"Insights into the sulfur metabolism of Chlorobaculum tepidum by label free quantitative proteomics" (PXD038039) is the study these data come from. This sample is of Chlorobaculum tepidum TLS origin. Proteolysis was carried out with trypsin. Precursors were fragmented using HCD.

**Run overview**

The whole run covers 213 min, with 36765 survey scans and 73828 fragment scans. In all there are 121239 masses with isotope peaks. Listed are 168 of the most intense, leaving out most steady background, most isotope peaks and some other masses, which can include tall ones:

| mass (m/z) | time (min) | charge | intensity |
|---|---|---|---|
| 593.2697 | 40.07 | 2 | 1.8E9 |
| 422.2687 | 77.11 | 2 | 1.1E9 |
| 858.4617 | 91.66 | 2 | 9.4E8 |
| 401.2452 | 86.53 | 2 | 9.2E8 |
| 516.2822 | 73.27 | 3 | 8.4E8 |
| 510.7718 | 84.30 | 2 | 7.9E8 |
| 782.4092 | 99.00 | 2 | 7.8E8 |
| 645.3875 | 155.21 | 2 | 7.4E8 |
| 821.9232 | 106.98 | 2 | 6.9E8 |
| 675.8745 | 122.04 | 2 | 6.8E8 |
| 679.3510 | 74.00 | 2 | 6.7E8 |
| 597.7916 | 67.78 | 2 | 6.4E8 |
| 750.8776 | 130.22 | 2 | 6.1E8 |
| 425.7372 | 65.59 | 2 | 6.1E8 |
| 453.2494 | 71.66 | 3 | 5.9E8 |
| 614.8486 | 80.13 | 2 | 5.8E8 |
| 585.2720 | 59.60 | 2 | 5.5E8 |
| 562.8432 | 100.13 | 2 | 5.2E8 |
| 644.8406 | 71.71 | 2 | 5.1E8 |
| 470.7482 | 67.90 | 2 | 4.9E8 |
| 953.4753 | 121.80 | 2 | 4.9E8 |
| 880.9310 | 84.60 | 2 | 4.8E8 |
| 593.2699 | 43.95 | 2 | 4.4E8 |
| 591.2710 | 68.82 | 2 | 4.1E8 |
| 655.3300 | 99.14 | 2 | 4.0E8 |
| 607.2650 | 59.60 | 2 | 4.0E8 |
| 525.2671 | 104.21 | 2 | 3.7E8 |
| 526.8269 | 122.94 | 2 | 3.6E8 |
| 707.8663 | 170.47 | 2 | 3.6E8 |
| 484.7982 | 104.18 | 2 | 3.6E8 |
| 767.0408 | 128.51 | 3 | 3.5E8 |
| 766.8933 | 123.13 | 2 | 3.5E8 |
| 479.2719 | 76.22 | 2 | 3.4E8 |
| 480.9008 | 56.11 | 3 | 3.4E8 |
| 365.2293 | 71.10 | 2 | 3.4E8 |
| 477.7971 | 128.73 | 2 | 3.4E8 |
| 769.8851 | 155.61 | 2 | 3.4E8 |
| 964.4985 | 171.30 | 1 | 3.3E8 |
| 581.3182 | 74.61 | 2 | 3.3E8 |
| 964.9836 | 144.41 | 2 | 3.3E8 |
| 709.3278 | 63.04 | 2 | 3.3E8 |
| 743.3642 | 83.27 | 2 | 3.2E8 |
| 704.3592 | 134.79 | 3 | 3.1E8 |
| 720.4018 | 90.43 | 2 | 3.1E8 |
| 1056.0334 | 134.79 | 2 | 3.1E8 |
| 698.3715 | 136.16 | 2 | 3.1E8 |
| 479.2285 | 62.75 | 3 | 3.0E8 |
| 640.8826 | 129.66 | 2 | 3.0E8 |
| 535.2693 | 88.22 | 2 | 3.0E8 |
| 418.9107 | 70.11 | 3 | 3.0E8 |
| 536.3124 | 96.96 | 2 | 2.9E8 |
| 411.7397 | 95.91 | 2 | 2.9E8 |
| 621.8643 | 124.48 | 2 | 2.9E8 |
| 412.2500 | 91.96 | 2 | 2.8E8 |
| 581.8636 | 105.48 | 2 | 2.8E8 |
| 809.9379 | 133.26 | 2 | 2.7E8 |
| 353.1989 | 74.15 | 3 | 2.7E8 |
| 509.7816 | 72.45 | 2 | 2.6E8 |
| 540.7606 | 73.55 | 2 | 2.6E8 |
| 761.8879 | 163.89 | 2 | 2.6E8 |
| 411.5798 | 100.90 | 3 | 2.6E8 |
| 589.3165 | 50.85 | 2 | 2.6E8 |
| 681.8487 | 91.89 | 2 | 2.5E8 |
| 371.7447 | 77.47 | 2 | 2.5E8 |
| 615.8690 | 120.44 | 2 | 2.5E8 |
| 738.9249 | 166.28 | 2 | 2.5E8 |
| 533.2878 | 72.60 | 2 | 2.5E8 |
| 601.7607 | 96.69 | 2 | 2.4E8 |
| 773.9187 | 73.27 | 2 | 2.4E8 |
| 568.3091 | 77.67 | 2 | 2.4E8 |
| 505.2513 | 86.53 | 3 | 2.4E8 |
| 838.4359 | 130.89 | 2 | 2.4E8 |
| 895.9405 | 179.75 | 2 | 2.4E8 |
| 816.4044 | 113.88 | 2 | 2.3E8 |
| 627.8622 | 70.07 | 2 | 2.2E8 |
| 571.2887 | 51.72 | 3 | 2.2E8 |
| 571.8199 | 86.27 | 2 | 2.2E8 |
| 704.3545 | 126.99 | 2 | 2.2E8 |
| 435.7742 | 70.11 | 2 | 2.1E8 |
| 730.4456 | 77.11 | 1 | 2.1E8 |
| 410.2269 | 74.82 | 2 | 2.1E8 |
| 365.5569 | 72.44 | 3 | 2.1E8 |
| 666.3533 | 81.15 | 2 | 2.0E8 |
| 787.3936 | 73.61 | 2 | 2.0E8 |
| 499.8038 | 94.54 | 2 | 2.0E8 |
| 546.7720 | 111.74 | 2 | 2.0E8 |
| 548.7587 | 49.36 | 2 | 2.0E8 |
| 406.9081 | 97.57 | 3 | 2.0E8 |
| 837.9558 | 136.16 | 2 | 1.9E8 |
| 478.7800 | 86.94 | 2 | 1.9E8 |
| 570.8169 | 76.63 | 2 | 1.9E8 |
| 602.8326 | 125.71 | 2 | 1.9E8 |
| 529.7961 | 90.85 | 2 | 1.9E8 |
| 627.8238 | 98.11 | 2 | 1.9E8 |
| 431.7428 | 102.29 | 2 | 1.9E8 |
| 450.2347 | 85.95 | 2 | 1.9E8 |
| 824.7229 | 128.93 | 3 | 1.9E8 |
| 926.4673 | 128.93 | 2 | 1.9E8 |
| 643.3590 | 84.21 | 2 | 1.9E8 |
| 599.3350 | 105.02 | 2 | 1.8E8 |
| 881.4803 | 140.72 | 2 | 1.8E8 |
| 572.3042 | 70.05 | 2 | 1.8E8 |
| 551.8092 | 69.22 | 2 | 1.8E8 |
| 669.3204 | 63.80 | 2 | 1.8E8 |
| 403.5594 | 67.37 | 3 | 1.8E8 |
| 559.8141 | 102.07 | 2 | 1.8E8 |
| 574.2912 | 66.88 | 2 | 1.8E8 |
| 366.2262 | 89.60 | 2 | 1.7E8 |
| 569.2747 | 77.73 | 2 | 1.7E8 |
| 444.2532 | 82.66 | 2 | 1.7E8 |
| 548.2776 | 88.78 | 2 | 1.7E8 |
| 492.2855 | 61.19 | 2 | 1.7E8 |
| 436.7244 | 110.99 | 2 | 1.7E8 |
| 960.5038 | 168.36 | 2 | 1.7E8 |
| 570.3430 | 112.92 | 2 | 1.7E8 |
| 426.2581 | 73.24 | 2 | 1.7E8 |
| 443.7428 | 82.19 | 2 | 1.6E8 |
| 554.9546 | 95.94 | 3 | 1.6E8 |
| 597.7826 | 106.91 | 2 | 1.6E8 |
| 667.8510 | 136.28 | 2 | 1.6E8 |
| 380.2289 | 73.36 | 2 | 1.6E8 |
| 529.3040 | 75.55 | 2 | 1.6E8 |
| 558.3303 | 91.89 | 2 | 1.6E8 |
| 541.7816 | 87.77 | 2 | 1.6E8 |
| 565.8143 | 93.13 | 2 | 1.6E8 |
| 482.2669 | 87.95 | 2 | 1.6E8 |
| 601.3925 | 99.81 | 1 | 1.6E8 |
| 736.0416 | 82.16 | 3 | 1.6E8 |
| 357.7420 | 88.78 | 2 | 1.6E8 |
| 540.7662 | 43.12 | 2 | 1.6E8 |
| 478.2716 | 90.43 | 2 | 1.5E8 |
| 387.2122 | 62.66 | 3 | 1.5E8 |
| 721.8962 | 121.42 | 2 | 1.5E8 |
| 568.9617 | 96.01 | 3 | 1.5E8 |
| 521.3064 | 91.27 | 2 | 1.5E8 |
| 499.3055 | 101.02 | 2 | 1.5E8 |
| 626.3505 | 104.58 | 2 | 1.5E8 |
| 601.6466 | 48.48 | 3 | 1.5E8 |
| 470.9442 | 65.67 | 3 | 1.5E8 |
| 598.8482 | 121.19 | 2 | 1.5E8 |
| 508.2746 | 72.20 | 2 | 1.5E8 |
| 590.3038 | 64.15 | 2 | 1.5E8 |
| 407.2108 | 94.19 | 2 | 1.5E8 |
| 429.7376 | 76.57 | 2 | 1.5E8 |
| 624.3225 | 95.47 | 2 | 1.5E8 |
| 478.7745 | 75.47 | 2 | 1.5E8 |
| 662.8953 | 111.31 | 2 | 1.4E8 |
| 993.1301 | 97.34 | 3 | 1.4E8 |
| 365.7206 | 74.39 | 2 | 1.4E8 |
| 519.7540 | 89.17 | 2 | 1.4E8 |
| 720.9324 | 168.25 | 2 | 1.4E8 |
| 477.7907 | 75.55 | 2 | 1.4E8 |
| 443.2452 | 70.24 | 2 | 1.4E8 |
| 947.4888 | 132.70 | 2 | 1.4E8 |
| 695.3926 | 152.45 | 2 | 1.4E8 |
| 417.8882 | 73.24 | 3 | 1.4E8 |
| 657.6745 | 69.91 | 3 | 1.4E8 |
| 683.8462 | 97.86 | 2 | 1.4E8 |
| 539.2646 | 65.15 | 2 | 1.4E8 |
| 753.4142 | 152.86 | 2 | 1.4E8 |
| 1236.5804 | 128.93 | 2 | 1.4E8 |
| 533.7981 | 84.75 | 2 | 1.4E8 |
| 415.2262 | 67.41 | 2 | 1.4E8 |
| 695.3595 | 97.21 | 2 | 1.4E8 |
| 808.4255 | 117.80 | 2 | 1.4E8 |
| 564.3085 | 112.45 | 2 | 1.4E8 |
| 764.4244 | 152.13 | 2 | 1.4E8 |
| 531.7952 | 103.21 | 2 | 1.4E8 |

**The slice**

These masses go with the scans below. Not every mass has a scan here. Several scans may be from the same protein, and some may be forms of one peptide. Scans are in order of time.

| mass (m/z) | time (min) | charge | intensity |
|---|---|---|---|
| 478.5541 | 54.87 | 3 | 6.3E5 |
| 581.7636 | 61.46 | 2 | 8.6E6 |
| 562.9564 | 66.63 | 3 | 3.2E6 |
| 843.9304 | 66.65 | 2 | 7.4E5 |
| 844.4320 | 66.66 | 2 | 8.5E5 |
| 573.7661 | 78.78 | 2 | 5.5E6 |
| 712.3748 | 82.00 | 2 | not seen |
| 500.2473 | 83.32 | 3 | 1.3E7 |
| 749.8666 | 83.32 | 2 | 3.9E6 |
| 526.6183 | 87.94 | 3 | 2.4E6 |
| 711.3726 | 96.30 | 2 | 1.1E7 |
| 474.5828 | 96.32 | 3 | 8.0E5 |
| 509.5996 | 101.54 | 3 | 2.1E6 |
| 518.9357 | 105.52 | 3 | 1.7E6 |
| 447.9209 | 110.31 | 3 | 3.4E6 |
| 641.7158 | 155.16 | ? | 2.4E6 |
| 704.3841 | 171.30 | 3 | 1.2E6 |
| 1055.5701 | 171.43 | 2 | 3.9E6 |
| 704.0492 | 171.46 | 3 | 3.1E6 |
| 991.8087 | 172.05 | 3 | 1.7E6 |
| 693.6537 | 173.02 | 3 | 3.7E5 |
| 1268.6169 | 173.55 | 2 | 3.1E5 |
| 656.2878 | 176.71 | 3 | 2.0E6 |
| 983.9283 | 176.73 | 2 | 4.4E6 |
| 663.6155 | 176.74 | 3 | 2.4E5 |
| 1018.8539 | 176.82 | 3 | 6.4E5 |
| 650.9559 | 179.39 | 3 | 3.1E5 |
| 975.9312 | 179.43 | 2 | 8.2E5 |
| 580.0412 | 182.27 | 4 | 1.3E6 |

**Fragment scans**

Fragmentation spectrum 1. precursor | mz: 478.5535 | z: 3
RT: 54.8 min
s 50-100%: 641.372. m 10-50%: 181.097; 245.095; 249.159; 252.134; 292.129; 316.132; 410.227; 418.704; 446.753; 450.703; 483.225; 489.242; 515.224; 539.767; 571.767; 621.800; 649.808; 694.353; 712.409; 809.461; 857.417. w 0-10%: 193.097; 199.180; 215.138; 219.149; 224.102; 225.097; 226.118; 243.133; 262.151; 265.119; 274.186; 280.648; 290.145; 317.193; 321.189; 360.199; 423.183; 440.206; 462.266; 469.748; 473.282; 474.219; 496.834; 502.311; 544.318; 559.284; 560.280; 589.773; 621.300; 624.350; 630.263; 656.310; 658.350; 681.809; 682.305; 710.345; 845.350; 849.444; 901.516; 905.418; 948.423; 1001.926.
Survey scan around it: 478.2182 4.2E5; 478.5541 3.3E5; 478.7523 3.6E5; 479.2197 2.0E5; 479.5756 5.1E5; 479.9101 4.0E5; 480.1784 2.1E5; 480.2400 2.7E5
Peptide matches:
1. AGYIEYSGM(+15.99)RDR (confidence 90%)
Explained peaks: y2 290.145, b3 292.129, y7-64^2 418.704, y7^2 450.703, y8-64^2 483.225, y8^2 515.224, y9-64^2 539.767, y9^2 571.767, y11-64^2 649.808, y11^2 681.809, y11^2 13C 682.305
Further peaks fit a co-eluting peptide: M(+15.99)PAPALGQR (2+), giving b2 245.095, b3 316.132, y3 360.199, y4 473.282, y5 544.318, y6 641.372, y7 712.409, y8 809.461

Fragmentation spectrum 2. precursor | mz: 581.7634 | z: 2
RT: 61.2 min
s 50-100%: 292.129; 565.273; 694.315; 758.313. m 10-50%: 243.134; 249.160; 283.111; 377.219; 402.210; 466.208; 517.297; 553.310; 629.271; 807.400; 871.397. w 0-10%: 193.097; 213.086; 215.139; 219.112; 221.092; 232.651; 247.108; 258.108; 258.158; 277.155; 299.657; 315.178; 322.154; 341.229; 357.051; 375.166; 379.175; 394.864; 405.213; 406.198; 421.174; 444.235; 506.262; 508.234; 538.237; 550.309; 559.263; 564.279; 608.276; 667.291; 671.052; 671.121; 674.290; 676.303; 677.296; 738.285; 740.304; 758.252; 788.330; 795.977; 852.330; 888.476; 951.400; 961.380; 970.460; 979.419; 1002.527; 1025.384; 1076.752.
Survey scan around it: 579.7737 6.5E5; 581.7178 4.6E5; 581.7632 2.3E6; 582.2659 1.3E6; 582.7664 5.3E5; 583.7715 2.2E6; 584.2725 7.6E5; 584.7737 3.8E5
Peptide matches:
1. AGYIEYSGM(+15.99)R (confidence 99%)
Explained peaks: y2-64 258.158, b3 292.129, y3-64 315.178, y2 322.154, a4 377.219, y3 379.175, y4-64 402.210, b4 405.213, internal-YIE 406.198, y4 466.208, y5-64 565.273, y5 629.271, y6-64 694.315, y6-18 740.304, y6 758.313, y7-64 807.400, y7 871.397, y8-64 970.460

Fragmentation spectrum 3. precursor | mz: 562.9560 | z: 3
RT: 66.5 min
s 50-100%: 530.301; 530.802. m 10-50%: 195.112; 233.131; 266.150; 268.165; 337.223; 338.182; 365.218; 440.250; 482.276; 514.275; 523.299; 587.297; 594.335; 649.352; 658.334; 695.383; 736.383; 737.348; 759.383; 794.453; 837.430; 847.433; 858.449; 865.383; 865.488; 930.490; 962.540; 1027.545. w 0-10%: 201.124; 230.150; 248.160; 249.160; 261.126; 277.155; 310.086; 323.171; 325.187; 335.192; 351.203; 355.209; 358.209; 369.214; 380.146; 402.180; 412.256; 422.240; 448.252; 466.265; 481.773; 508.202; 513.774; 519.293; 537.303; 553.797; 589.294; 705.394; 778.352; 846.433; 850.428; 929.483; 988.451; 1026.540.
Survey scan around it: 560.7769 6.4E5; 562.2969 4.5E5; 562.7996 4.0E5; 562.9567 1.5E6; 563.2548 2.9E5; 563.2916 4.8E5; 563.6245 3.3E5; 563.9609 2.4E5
Peptide matches:
1. TKQTYDLTSSNLSTK (confidence 90%)
Explained peaks: b2 230.150, y2 248.160, y3 335.192, b3 358.209, y6 649.352, y7 736.383, b6 737.348, y8 837.430, b7 850.428

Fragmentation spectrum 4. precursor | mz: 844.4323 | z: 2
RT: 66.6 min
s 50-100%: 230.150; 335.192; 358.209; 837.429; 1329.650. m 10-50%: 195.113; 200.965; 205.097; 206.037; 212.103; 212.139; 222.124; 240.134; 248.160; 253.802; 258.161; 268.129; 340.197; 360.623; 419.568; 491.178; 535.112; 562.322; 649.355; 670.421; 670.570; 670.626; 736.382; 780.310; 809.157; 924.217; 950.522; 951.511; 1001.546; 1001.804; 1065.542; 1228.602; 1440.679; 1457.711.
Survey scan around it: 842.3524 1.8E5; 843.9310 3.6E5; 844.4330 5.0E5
Peptide matches:
1. TKQTYDLTSSNLSTK as its M+1 isotope (confidence 99%)
Explained peaks: b2-18 212.139, b2 230.150, y2 248.160, y3 335.192, b3-18 340.197, b3 358.209, y5 562.322, y6 649.355, y7 736.382, y8 837.429, y9 950.522, y10 1065.542, y11 1228.602, y12 1329.650, y13-17 1440.679, y13 1457.711

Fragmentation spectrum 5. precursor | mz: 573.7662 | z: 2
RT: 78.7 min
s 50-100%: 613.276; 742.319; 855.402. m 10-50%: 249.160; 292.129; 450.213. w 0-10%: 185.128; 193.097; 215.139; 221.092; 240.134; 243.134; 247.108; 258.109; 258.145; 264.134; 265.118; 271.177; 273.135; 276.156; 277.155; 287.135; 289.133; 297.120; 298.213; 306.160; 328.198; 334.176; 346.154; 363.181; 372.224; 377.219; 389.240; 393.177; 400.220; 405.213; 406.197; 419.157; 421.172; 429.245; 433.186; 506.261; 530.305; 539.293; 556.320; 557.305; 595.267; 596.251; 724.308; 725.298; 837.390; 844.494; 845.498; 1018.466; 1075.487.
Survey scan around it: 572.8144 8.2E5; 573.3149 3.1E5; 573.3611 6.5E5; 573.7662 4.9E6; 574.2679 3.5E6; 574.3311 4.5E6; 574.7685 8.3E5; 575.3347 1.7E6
Compared with scan 2, the neutral mass is about 15.99 Da lighter. Shared peaks include that scan's b3 and b4. Shifted by that mass: scan 2's y2 to 306.160, y3 to 363.181, y4 to 450.213, y5 to 613.276, y6 to 742.319.
Peptide matches:
1. AGYIEYSGMR (confidence 99%)
Explained peaks: internal-GY-28 193.097, internal-IE-28 215.139, internal-GY 221.092, internal-IE 243.134, internal-YI-28 249.160, a3 264.134, internal-YI 277.155, y2-17 289.133, b3 292.129, y2 306.160, internal-GYI 334.176, y3-17 346.154, y3 363.181, a4 377.219, b4 405.213, internal-YIE 406.197, y4-17 433.186, y4 450.213, y5-18 595.267, y5-17 596.251, y5 613.276, y6-18 724.308, y6-17 725.298, y6 742.319, y7-18 837.390, y7 855.402, y8 1018.466, y9 1075.487

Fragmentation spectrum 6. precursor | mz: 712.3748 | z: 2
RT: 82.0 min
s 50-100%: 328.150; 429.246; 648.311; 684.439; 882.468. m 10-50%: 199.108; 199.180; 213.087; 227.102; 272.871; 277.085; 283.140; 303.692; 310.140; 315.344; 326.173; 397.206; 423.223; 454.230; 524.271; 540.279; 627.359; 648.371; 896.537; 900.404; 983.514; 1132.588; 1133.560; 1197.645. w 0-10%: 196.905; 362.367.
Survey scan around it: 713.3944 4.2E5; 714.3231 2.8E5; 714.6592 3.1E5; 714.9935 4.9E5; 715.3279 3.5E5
Peptide matches:
1. PETLTPDIQPNAK (confidence 90%)
Explained peaks: a2 199.108, internal-PD 213.087, b2 227.102, internal-PNA 283.140, b3-18 310.140, internal-PDI 326.173, b3 328.150, b4-18 423.223, y4 429.246, internal-PDIQ 454.230, b5-18 524.271, y5-17 540.279, y8 882.468, y9 983.514, y11 1197.645

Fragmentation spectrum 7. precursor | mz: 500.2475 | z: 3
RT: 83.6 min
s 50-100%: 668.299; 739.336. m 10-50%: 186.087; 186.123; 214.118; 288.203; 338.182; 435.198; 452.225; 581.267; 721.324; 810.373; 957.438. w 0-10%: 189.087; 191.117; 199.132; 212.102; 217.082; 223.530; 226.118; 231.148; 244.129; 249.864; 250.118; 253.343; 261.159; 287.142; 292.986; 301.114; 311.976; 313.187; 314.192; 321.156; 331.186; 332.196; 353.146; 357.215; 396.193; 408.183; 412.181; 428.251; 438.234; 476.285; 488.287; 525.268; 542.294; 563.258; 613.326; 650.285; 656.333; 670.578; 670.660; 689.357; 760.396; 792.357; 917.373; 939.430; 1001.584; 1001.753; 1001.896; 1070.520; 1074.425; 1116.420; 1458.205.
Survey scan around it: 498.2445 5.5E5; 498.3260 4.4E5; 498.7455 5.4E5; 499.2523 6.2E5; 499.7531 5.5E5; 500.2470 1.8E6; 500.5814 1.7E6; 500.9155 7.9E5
Peptide matches:
1. NADKLFAASENYR (confidence 99%)
Explained peaks: b2 186.087, internal-SE-28 189.087, internal-SE 217.082, internal-DK 244.129, internal-LF 261.159, b3 301.114, y2-17 321.156, internal-LFA 332.196, y2 338.182, internal-DKL 357.215, b4-17 412.181, internal-ADKL 428.251, y3-17 435.198, y3 452.225, b5-17 525.268, b5 542.294, y4-18 563.258, y4 581.267, y5-18 650.285, y5 668.299, b6 689.357, y6-18 721.324, y6 739.336, b7 760.396, y7-18 792.357, y7 810.373, y8-18 939.430, y8 957.438, y9 1070.520

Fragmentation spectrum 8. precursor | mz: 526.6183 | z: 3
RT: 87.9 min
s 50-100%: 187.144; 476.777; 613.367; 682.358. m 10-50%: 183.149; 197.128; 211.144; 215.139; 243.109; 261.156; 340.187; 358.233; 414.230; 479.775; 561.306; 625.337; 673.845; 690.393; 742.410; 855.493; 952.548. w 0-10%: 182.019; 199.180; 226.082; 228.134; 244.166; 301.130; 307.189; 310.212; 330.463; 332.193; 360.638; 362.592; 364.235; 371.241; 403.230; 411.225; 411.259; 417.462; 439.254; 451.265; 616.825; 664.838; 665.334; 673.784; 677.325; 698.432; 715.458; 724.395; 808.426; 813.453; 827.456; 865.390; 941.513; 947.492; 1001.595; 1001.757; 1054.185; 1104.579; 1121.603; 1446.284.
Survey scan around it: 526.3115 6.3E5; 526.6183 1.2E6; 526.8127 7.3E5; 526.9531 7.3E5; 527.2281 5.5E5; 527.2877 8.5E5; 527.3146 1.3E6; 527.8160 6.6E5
Peptide matches:
1. TINQYGADITIGRR (confidence 90%)
Explained peaks: a2 187.144, b2-18 197.128, b2 215.139, internal-IN 228.134, internal-NQ 243.109, y6^2 358.233, y8^2 451.265, y9^2 479.775, y10^2 561.306, y11-17^2 616.825, y11^2 625.337, y12-17^2 673.845, b6 677.325, y12^2 682.358, y6-17 698.432, y6 715.458, y7-17 813.453, y9-17 941.513, y10-17 1104.579, y10 1121.603

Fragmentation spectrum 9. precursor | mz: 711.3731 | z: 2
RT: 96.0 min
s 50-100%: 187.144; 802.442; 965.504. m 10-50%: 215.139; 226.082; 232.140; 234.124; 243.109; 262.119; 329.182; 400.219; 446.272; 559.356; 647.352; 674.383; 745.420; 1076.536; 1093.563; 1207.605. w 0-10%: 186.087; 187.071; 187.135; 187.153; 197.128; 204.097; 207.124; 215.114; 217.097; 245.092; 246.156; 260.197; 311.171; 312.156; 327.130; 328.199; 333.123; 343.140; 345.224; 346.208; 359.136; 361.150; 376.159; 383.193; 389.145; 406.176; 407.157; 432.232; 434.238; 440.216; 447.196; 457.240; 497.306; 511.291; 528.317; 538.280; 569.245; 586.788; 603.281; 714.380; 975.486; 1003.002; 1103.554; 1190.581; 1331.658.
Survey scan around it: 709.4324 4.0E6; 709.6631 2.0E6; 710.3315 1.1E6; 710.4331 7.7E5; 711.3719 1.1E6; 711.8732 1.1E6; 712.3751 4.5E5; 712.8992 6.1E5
Compared with scan 8, the neutral mass is about 156.10 Da lighter. The peaks in common include that scan's b2. Shifted by that mass: that scan's y6 to 559.356 (y5 here), y10 to 965.504 (y9 here).
Peptide matches:
1. TINQYGADITIGR (confidence 99%)
Explained peaks: internal-AD 187.071, a2 187.144, b2-18 197.128, y2-17 215.114, b2 215.139, y2 232.140, internal-NQ 243.109, b3-18 311.171, b3-17 312.156, y3-17 328.199, b3 329.182, y3 345.224, internal-YGAD 407.157, b4-17 440.216, y4 446.272, b4 457.240, y10-18^2 538.280, y5 559.356, b5-17 603.281, y6 674.383, y7 745.420, y8 802.442, y9 965.504, y10-17 1076.536, y10 1093.563, y11-17 1190.581, y11 1207.605

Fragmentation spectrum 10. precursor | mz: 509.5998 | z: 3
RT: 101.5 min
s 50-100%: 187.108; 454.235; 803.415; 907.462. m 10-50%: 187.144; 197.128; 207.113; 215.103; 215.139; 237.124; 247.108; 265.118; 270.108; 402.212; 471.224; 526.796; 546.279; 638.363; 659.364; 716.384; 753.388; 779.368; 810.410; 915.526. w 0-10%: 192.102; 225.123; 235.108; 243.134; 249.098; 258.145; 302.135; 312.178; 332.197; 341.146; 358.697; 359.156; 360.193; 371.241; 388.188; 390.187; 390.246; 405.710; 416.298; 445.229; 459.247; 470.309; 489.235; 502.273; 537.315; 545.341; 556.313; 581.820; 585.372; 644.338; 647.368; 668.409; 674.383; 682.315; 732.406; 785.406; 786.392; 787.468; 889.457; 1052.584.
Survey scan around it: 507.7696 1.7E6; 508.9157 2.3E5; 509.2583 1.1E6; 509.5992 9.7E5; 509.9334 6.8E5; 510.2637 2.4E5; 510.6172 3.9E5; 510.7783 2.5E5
Peptide matches:
1. ELYTIPGDTFSRK (confidence 99%)
Explained peaks: a2 215.139, b2-18 225.123, b2 243.134, internal-PGD 270.108, b3-18 388.188, y3 390.246, y7^2 405.710, y8-18^2 445.229, y8^2 454.235, b4-18 489.235, y4 537.315, y5 638.363, y6 753.388, y7 810.410, y8-18 889.457, y8 907.462
Further peaks fit a co-eluting peptide: SFIQHQIEEIKR (3+), giving b2 235.108, y3 416.298, y4 545.341, y5 674.383, y6 787.468, y7 915.526, y8 1052.584

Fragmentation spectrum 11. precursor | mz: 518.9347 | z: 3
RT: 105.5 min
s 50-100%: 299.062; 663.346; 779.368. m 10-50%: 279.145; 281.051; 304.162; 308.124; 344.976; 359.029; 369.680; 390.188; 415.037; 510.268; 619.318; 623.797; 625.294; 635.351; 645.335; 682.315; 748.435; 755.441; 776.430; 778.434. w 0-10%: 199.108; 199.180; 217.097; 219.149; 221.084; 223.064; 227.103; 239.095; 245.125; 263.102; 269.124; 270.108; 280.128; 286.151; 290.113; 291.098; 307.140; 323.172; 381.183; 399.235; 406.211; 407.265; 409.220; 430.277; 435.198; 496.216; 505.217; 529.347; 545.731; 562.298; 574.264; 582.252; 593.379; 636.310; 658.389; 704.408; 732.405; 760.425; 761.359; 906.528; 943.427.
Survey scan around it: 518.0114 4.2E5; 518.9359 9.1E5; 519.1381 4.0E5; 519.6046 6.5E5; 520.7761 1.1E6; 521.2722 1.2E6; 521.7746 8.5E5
Peptide matches:
1. RELYTIPGDTFSR (confidence 99%)
Explained peaks: y2-17 245.125, b2-17 269.124, internal-PGD 270.108, b2 286.151, b5-18^2 323.172, y7-18^2 381.183, y7^2 390.188, b3 399.235, y3 409.220, y4 510.268, b4 562.298, y5 625.294, a5 635.351, b5-18 645.335, b5 663.346, y6 682.315, a6 748.435, y7-18 761.359, b6 776.430, y7 779.368
Further peaks fit a co-eluting peptide: EAAHNLYPEVAALR (3+), giving y4 430.277, y5 529.347, b6 636.310, y6 658.389, y7 755.441

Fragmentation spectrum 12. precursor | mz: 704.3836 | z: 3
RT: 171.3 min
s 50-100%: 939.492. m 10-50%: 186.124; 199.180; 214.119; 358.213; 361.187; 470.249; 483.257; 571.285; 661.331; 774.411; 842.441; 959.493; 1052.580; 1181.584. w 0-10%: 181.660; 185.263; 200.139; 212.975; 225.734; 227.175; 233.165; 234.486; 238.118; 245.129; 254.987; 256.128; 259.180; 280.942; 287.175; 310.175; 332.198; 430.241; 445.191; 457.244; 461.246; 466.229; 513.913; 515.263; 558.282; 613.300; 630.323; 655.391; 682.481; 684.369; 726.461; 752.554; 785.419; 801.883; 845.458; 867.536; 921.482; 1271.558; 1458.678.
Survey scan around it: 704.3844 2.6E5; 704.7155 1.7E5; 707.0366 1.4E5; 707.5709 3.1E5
Peptide matches:
1. NVFTAQLAGGVLPGTINFYK as its M+1 isotope (confidence 99%)
Explained peaks: a2 186.124, b2 214.119, internal-PGT-18 238.118, internal-PGT 256.128, y2 310.175, b3 361.187, y3 457.244, y8-18^2 461.246, y8^2 470.249, internal-PGTIN 483.257, b5-18 515.263, y4 571.285, internal-PGTINF 630.323, b6 661.331, y5 684.369, b7 774.411, y6 785.419, y7 842.441, b8 845.458, y8-18 921.482, y8 939.492, b10 959.493, y9 1052.580

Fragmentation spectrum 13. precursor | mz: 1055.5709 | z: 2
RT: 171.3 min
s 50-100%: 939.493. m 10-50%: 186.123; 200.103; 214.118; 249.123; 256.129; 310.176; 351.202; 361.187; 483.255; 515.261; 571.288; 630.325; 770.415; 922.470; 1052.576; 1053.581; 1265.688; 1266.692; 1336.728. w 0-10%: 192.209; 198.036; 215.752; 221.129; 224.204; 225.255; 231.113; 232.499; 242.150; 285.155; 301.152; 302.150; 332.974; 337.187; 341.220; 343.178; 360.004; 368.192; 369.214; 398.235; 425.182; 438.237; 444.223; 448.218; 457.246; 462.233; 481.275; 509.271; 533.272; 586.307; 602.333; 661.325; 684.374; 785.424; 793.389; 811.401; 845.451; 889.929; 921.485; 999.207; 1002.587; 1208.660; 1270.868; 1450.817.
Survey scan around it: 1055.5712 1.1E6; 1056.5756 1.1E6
Peptide matches:
1. NVFTAQLAGGVLPGTINFYK (confidence 99%)
Explained peaks: a2 186.123, internal-AQ 200.103, b2 214.118, internal-FT-28 221.129, internal-FT-18 231.113, internal-QL 242.150, internal-FT 249.123, internal-PGT 256.129, internal-AGGV 285.155, internal-TAQ 301.152, y2 310.176, b3-18 343.178, b3 361.187, internal-LPGT 369.214, internal-NFY 425.182, b4-18 444.223, internal-FTAQ 448.218, y3 457.246, b4 462.233, internal-PGTIN 483.255, b5-18 515.261, b5 533.272, y4 571.288, internal-PGTINF 630.325, b6 661.325, y5 684.374, y6 785.424, b8 845.451, y8-18 921.485, y8-17 922.470, y8 939.493, y9 1052.576, y9 13C 1053.581, y11 1208.660, y12 1265.688, y12 13C 1266.692, y13 1336.728

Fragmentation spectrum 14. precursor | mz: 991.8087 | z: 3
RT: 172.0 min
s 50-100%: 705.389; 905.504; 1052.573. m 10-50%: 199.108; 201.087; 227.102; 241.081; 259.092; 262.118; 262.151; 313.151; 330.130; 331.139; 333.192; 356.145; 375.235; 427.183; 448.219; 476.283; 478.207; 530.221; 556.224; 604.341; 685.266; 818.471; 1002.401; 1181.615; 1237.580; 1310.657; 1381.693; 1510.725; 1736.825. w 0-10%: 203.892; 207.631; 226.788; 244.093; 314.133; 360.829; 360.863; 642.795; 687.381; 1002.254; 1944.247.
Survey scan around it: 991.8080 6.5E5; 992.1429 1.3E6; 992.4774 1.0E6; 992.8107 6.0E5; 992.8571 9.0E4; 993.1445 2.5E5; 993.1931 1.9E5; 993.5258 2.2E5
Peptide matches:
1. GGFVSFLNETNAPEEAEEFSITQTISR (confidence 99%)
Explained peaks: internal-PE-28 199.108, internal-EA 201.087, internal-PE 227.102, internal-EE-18 241.081, internal-NE 244.093, internal-EE 259.092, b3 262.118, y2 262.151, internal-EEA 330.130, internal-PEE 356.145, y3 375.235, internal-APEE 427.183, b5 448.219, y4 476.283, internal-PEEAE 556.224, y5 604.341, internal-PEEAEE 685.266, y6-18 687.381, y6 705.389, y7 818.471, y8 905.504, y9 1052.573, y10 1181.615, b12 1237.580, y11 1310.657, y12 1381.693, y13 1510.725, y15 1736.825

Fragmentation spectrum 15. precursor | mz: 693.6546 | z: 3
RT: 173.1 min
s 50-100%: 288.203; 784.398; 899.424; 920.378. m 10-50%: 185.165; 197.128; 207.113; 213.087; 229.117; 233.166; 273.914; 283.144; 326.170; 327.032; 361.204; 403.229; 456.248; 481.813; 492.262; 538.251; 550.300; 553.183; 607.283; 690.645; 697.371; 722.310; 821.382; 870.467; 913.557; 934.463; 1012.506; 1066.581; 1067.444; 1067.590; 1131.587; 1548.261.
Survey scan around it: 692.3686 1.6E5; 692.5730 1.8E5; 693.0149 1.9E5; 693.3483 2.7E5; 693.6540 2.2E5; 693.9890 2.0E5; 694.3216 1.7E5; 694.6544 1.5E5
Peptide matches:
1. KSMNESQDFLDSFFDLR (confidence 99%)
Explained peaks: internal-LD 229.117, y2 288.203, y3 403.229, y4 550.300, y5 697.371, y6 784.398, y7 899.424, b8 920.378, y8 1012.506, b9 1067.444
Further peaks fit a co-eluting peptide: YFPDPDLVPVLVDDGM(+15.99)IR (3+), giving y4 492.262, y5 607.283, y6 722.310, y7 821.382, y8 934.463

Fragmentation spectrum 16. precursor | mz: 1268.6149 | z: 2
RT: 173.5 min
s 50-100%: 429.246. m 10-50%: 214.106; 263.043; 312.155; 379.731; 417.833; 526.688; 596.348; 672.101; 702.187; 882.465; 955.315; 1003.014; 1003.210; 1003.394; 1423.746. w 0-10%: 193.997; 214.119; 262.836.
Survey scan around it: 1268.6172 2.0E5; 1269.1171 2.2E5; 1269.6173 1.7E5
Peptide matches:
1. ELSMLNYFDPETLTPDIQPNAK (confidence 60%)
2. other (confidence 40%)
Explained peaks: b3-18 312.155, y4 429.246, y8 882.465, y13 1423.746

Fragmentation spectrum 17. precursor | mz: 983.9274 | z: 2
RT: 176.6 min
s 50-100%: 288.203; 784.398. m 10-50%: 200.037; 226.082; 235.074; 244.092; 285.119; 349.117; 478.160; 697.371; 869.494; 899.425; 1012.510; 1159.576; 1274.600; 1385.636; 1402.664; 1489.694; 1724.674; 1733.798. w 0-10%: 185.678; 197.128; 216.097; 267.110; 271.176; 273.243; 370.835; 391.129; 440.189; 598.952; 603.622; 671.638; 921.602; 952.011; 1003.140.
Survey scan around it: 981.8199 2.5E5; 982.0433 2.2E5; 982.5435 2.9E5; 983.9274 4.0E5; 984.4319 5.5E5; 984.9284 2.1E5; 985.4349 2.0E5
Against scan 15, the neutral mass is about 112.10 Da lighter. Recurring here: scan 15's y2, y5, y6, y7 and y8.
Peptide matches:
1. SM(+15.99)NESQDFLDSFFDLR (confidence 99%)
Explained peaks: internal-SQ 216.097, internal-NE-18 226.082, b2 235.074, internal-NE 244.092, y2-17 271.176, b3-64 285.119, y2 288.203, b3 349.117, internal-M(+15.99)NE 391.129, b4 478.160, y5 697.371, y6 784.398, y7 899.425, y8 1012.510, y9 1159.576, y10 1274.600, y11-17 1385.636, y11 1402.664, y12 1489.694

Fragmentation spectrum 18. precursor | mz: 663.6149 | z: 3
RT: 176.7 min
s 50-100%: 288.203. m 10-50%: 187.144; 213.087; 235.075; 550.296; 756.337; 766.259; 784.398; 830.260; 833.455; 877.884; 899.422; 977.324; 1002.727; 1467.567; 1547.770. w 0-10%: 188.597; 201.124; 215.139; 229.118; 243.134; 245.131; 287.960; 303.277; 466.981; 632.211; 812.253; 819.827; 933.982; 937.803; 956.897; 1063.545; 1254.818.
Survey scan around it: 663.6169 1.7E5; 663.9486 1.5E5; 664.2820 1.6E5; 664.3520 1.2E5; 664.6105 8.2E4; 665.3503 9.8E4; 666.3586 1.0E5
Relative to scan 17, the neutral mass is about 21.98 Da heavier. Shared peaks include that scan's b2, y2, y6 and y7.
Peptide matches:
1. SM(+15.99)NESQDFLDSFFDLR, carrying a sodium ion in place of a proton (+21.982 Da) at an undetermined site (confidence 90%)
Explained peaks: internal-LD-28 201.124, internal-LD 229.118, b2 235.075, y2 288.203, y4 550.296, y12^2 756.337, b7-64 766.259, y6 784.398, b7-18 812.253, b7 830.260, y14^2 877.884, y7 899.422, b8 977.324

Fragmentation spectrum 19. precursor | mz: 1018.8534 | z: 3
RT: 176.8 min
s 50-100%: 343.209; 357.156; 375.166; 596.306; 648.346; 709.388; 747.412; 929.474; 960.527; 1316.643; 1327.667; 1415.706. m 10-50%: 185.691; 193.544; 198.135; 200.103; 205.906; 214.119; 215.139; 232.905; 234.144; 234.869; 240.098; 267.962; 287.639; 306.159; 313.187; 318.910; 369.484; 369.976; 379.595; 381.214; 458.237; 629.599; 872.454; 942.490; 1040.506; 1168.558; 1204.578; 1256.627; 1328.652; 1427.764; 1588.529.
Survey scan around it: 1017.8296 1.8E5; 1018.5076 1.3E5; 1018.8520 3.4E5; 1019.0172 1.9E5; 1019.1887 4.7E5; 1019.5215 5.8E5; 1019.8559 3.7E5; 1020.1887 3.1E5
Peptide matches:
1. TSWFFPVSHNLVVNVAAQQGYLNTFSK (confidence 90%)
Explained peaks: internal-AQ 200.103, internal-VN 214.119, y2 234.144, internal-VVN 313.187, b3-18 357.156, b3 375.166, y3 381.214, y5 596.306, internal-PVSHNL 648.346, y6 709.388, y7 872.454, y8 929.474, y9-17 1040.506, y10-17 1168.558, y11 1256.627, b11 1316.643, y12 1327.667, b12 1415.706

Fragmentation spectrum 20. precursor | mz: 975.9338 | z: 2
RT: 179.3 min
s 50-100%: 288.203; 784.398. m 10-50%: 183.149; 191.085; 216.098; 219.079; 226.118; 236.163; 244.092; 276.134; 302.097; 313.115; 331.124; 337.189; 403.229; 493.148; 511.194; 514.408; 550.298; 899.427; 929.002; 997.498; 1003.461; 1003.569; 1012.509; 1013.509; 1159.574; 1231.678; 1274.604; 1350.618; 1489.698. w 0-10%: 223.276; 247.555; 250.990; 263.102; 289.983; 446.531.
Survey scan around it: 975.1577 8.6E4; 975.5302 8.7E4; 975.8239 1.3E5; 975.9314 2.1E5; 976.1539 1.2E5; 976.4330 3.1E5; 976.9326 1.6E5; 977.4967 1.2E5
Relative to scan 17, this peptide measures about 15.99 Da lighter. The peaks in common include scan 17's y2, y6, y7, y8, y9, y10 and y12.
Peptide matches:
1. SMNESQDFLDSFFDLR (confidence 99%)
Explained peaks: a2 191.085, internal-SQ 216.098, b2 219.079, internal-NE 244.092, internal-DF 263.102, y2 288.203, internal-NES-18 313.115, internal-NES 331.124, y3 403.229, y4 550.298, y6 784.398, y7 899.427, y8 1012.509, y8 13C 1013.509, y9 1159.574, y10 1274.604, y12 1489.698

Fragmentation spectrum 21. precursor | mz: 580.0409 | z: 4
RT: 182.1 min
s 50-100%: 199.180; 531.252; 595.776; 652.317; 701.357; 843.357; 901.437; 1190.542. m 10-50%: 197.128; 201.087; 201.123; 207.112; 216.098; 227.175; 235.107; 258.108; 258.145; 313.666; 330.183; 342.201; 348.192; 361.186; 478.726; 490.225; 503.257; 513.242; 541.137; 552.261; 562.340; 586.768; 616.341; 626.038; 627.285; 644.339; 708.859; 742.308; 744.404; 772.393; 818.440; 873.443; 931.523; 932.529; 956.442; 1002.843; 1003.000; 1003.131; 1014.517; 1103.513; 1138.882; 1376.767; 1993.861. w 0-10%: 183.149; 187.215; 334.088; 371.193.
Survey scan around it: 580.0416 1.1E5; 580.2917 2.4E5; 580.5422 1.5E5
Peptide matches:
1. (+42.01)-LDKQRM(+15.99)AILNTQGADSQVDR (confidence 80%)
2. LDK(+42.01)QRM(+15.99)AILNTQGADSQVDR (confidence 10%)
Localization is not certain.
Explained peaks for the leading candidate: y11-18^2 586.768, y11^2 595.776, y12^2 652.317, y13^2 708.859, b18^2 1014.517, y11 1190.542

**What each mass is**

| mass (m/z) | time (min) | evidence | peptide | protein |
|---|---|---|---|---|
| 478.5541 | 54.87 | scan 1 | AGYIEYSGM(+15.99)RDR | ExbB/TolQ family protein (Q8KEQ3) |
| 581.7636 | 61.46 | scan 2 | AGYIEYSGM(+15.99)R | ExbB/TolQ family protein (Q8KEQ3) |
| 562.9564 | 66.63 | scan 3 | TKQTYDLTSSNLSTK | Outer membrane protein assembly factor BamA (Q8KFQ6) |
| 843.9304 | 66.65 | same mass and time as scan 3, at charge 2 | TKQTYDLTSSNLSTK | Outer membrane protein assembly factor BamA (Q8KFQ6) |
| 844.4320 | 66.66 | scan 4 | TKQTYDLTSSNLSTK as its M+1 isotope | Outer membrane protein assembly factor BamA (Q8KFQ6) |
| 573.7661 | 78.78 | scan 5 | AGYIEYSGMR | ExbB/TolQ family protein (Q8KEQ3) |
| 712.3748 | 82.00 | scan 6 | PETLTPDIQPNAK | Outer membrane protein assembly factor BamA (Q8KFQ6) |
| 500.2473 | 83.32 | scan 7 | NADKLFAASENYR | ExbB/TolQ family protein (Q8KEQ3) |
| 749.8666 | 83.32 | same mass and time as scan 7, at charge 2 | NADKLFAASENYR | ExbB/TolQ family protein (Q8KEQ3) |
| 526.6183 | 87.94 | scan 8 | TINQYGADITIGRR | Outer membrane protein assembly factor BamA (Q8KFQ6) |
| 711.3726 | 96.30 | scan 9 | TINQYGADITIGR | Outer membrane protein assembly factor BamA (Q8KFQ6) |
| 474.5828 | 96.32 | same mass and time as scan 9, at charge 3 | TINQYGADITIGR | Outer membrane protein assembly factor BamA (Q8KFQ6) |
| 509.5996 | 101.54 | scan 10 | ELYTIPGDTFSRK | Outer membrane protein assembly factor BamA (Q8KFQ6) |
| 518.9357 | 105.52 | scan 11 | RELYTIPGDTFSR | Outer membrane protein assembly factor BamA (Q8KFQ6) |
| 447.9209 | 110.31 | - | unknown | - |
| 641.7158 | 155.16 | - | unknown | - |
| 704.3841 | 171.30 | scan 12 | NVFTAQLAGGVLPGTINFYK as its M+1 isotope | Outer membrane protein assembly factor BamA (Q8KFQ6) |
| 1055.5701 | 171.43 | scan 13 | NVFTAQLAGGVLPGTINFYK | Outer membrane protein assembly factor BamA (Q8KFQ6) |
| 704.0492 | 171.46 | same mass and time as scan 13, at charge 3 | NVFTAQLAGGVLPGTINFYK | Outer membrane protein assembly factor BamA (Q8KFQ6) |
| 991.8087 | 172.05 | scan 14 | GGFVSFLNETNAPEEAEEFSITQTISR | Outer membrane protein assembly factor BamA (Q8KFQ6) |
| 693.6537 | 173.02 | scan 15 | KSMNESQDFLDSFFDLR | ExbB/TolQ family protein (Q8KEQ3) |
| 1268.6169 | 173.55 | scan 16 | ELSMLNYFDPETLTPDIQPNAK (uncertain) | Outer membrane protein assembly factor BamA (Q8KFQ6), if the peptide is right |
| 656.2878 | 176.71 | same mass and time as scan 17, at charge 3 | SM(+15.99)NESQDFLDSFFDLR | ExbB/TolQ family protein (Q8KEQ3) |
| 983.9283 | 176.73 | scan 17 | SM(+15.99)NESQDFLDSFFDLR | ExbB/TolQ family protein (Q8KEQ3) |
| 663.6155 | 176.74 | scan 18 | SM(+15.99)NESQDFLDSFFDLR with a sodium ion in place of a proton (+21.982 Da) (unlocalised) | ExbB/TolQ family protein (Q8KEQ3) |
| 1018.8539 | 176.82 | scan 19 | TSWFFPVSHNLVVNVAAQQGYLNTFSK | Outer membrane protein assembly factor BamA (Q8KFQ6) |
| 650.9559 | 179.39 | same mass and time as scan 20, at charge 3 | SMNESQDFLDSFFDLR | ExbB/TolQ family protein (Q8KEQ3) |
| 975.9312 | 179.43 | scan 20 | SMNESQDFLDSFFDLR | ExbB/TolQ family protein (Q8KEQ3) |
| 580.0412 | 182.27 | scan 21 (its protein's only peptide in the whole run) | (+42.01)-LDKQRM(+15.99)AILNTQGADSQVDR (site uncertain) | Uncharacterized protein (Q8KBI4) (rests on one peptide) |

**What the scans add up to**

- Scans 1, 2, 5, 7, 15, 17, 18 and 20: 5 peptides of ExbB/TolQ family protein (CT0633, Q8KEQ3). These scans cover residues 47-76 and 86-97 of its 219 residues.
- Scans 3, 4, 6, 8, 9, 10, 11, 12, 13, 14 and 19: 9 peptides of Outer membrane protein assembly factor BamA (CT0266, Q8KFQ6). These scans cover residues 412-425, 442-454, 554-582, 603-629, 644-663 and 668-694 of its 836 residues. Scan 16 may belong here too.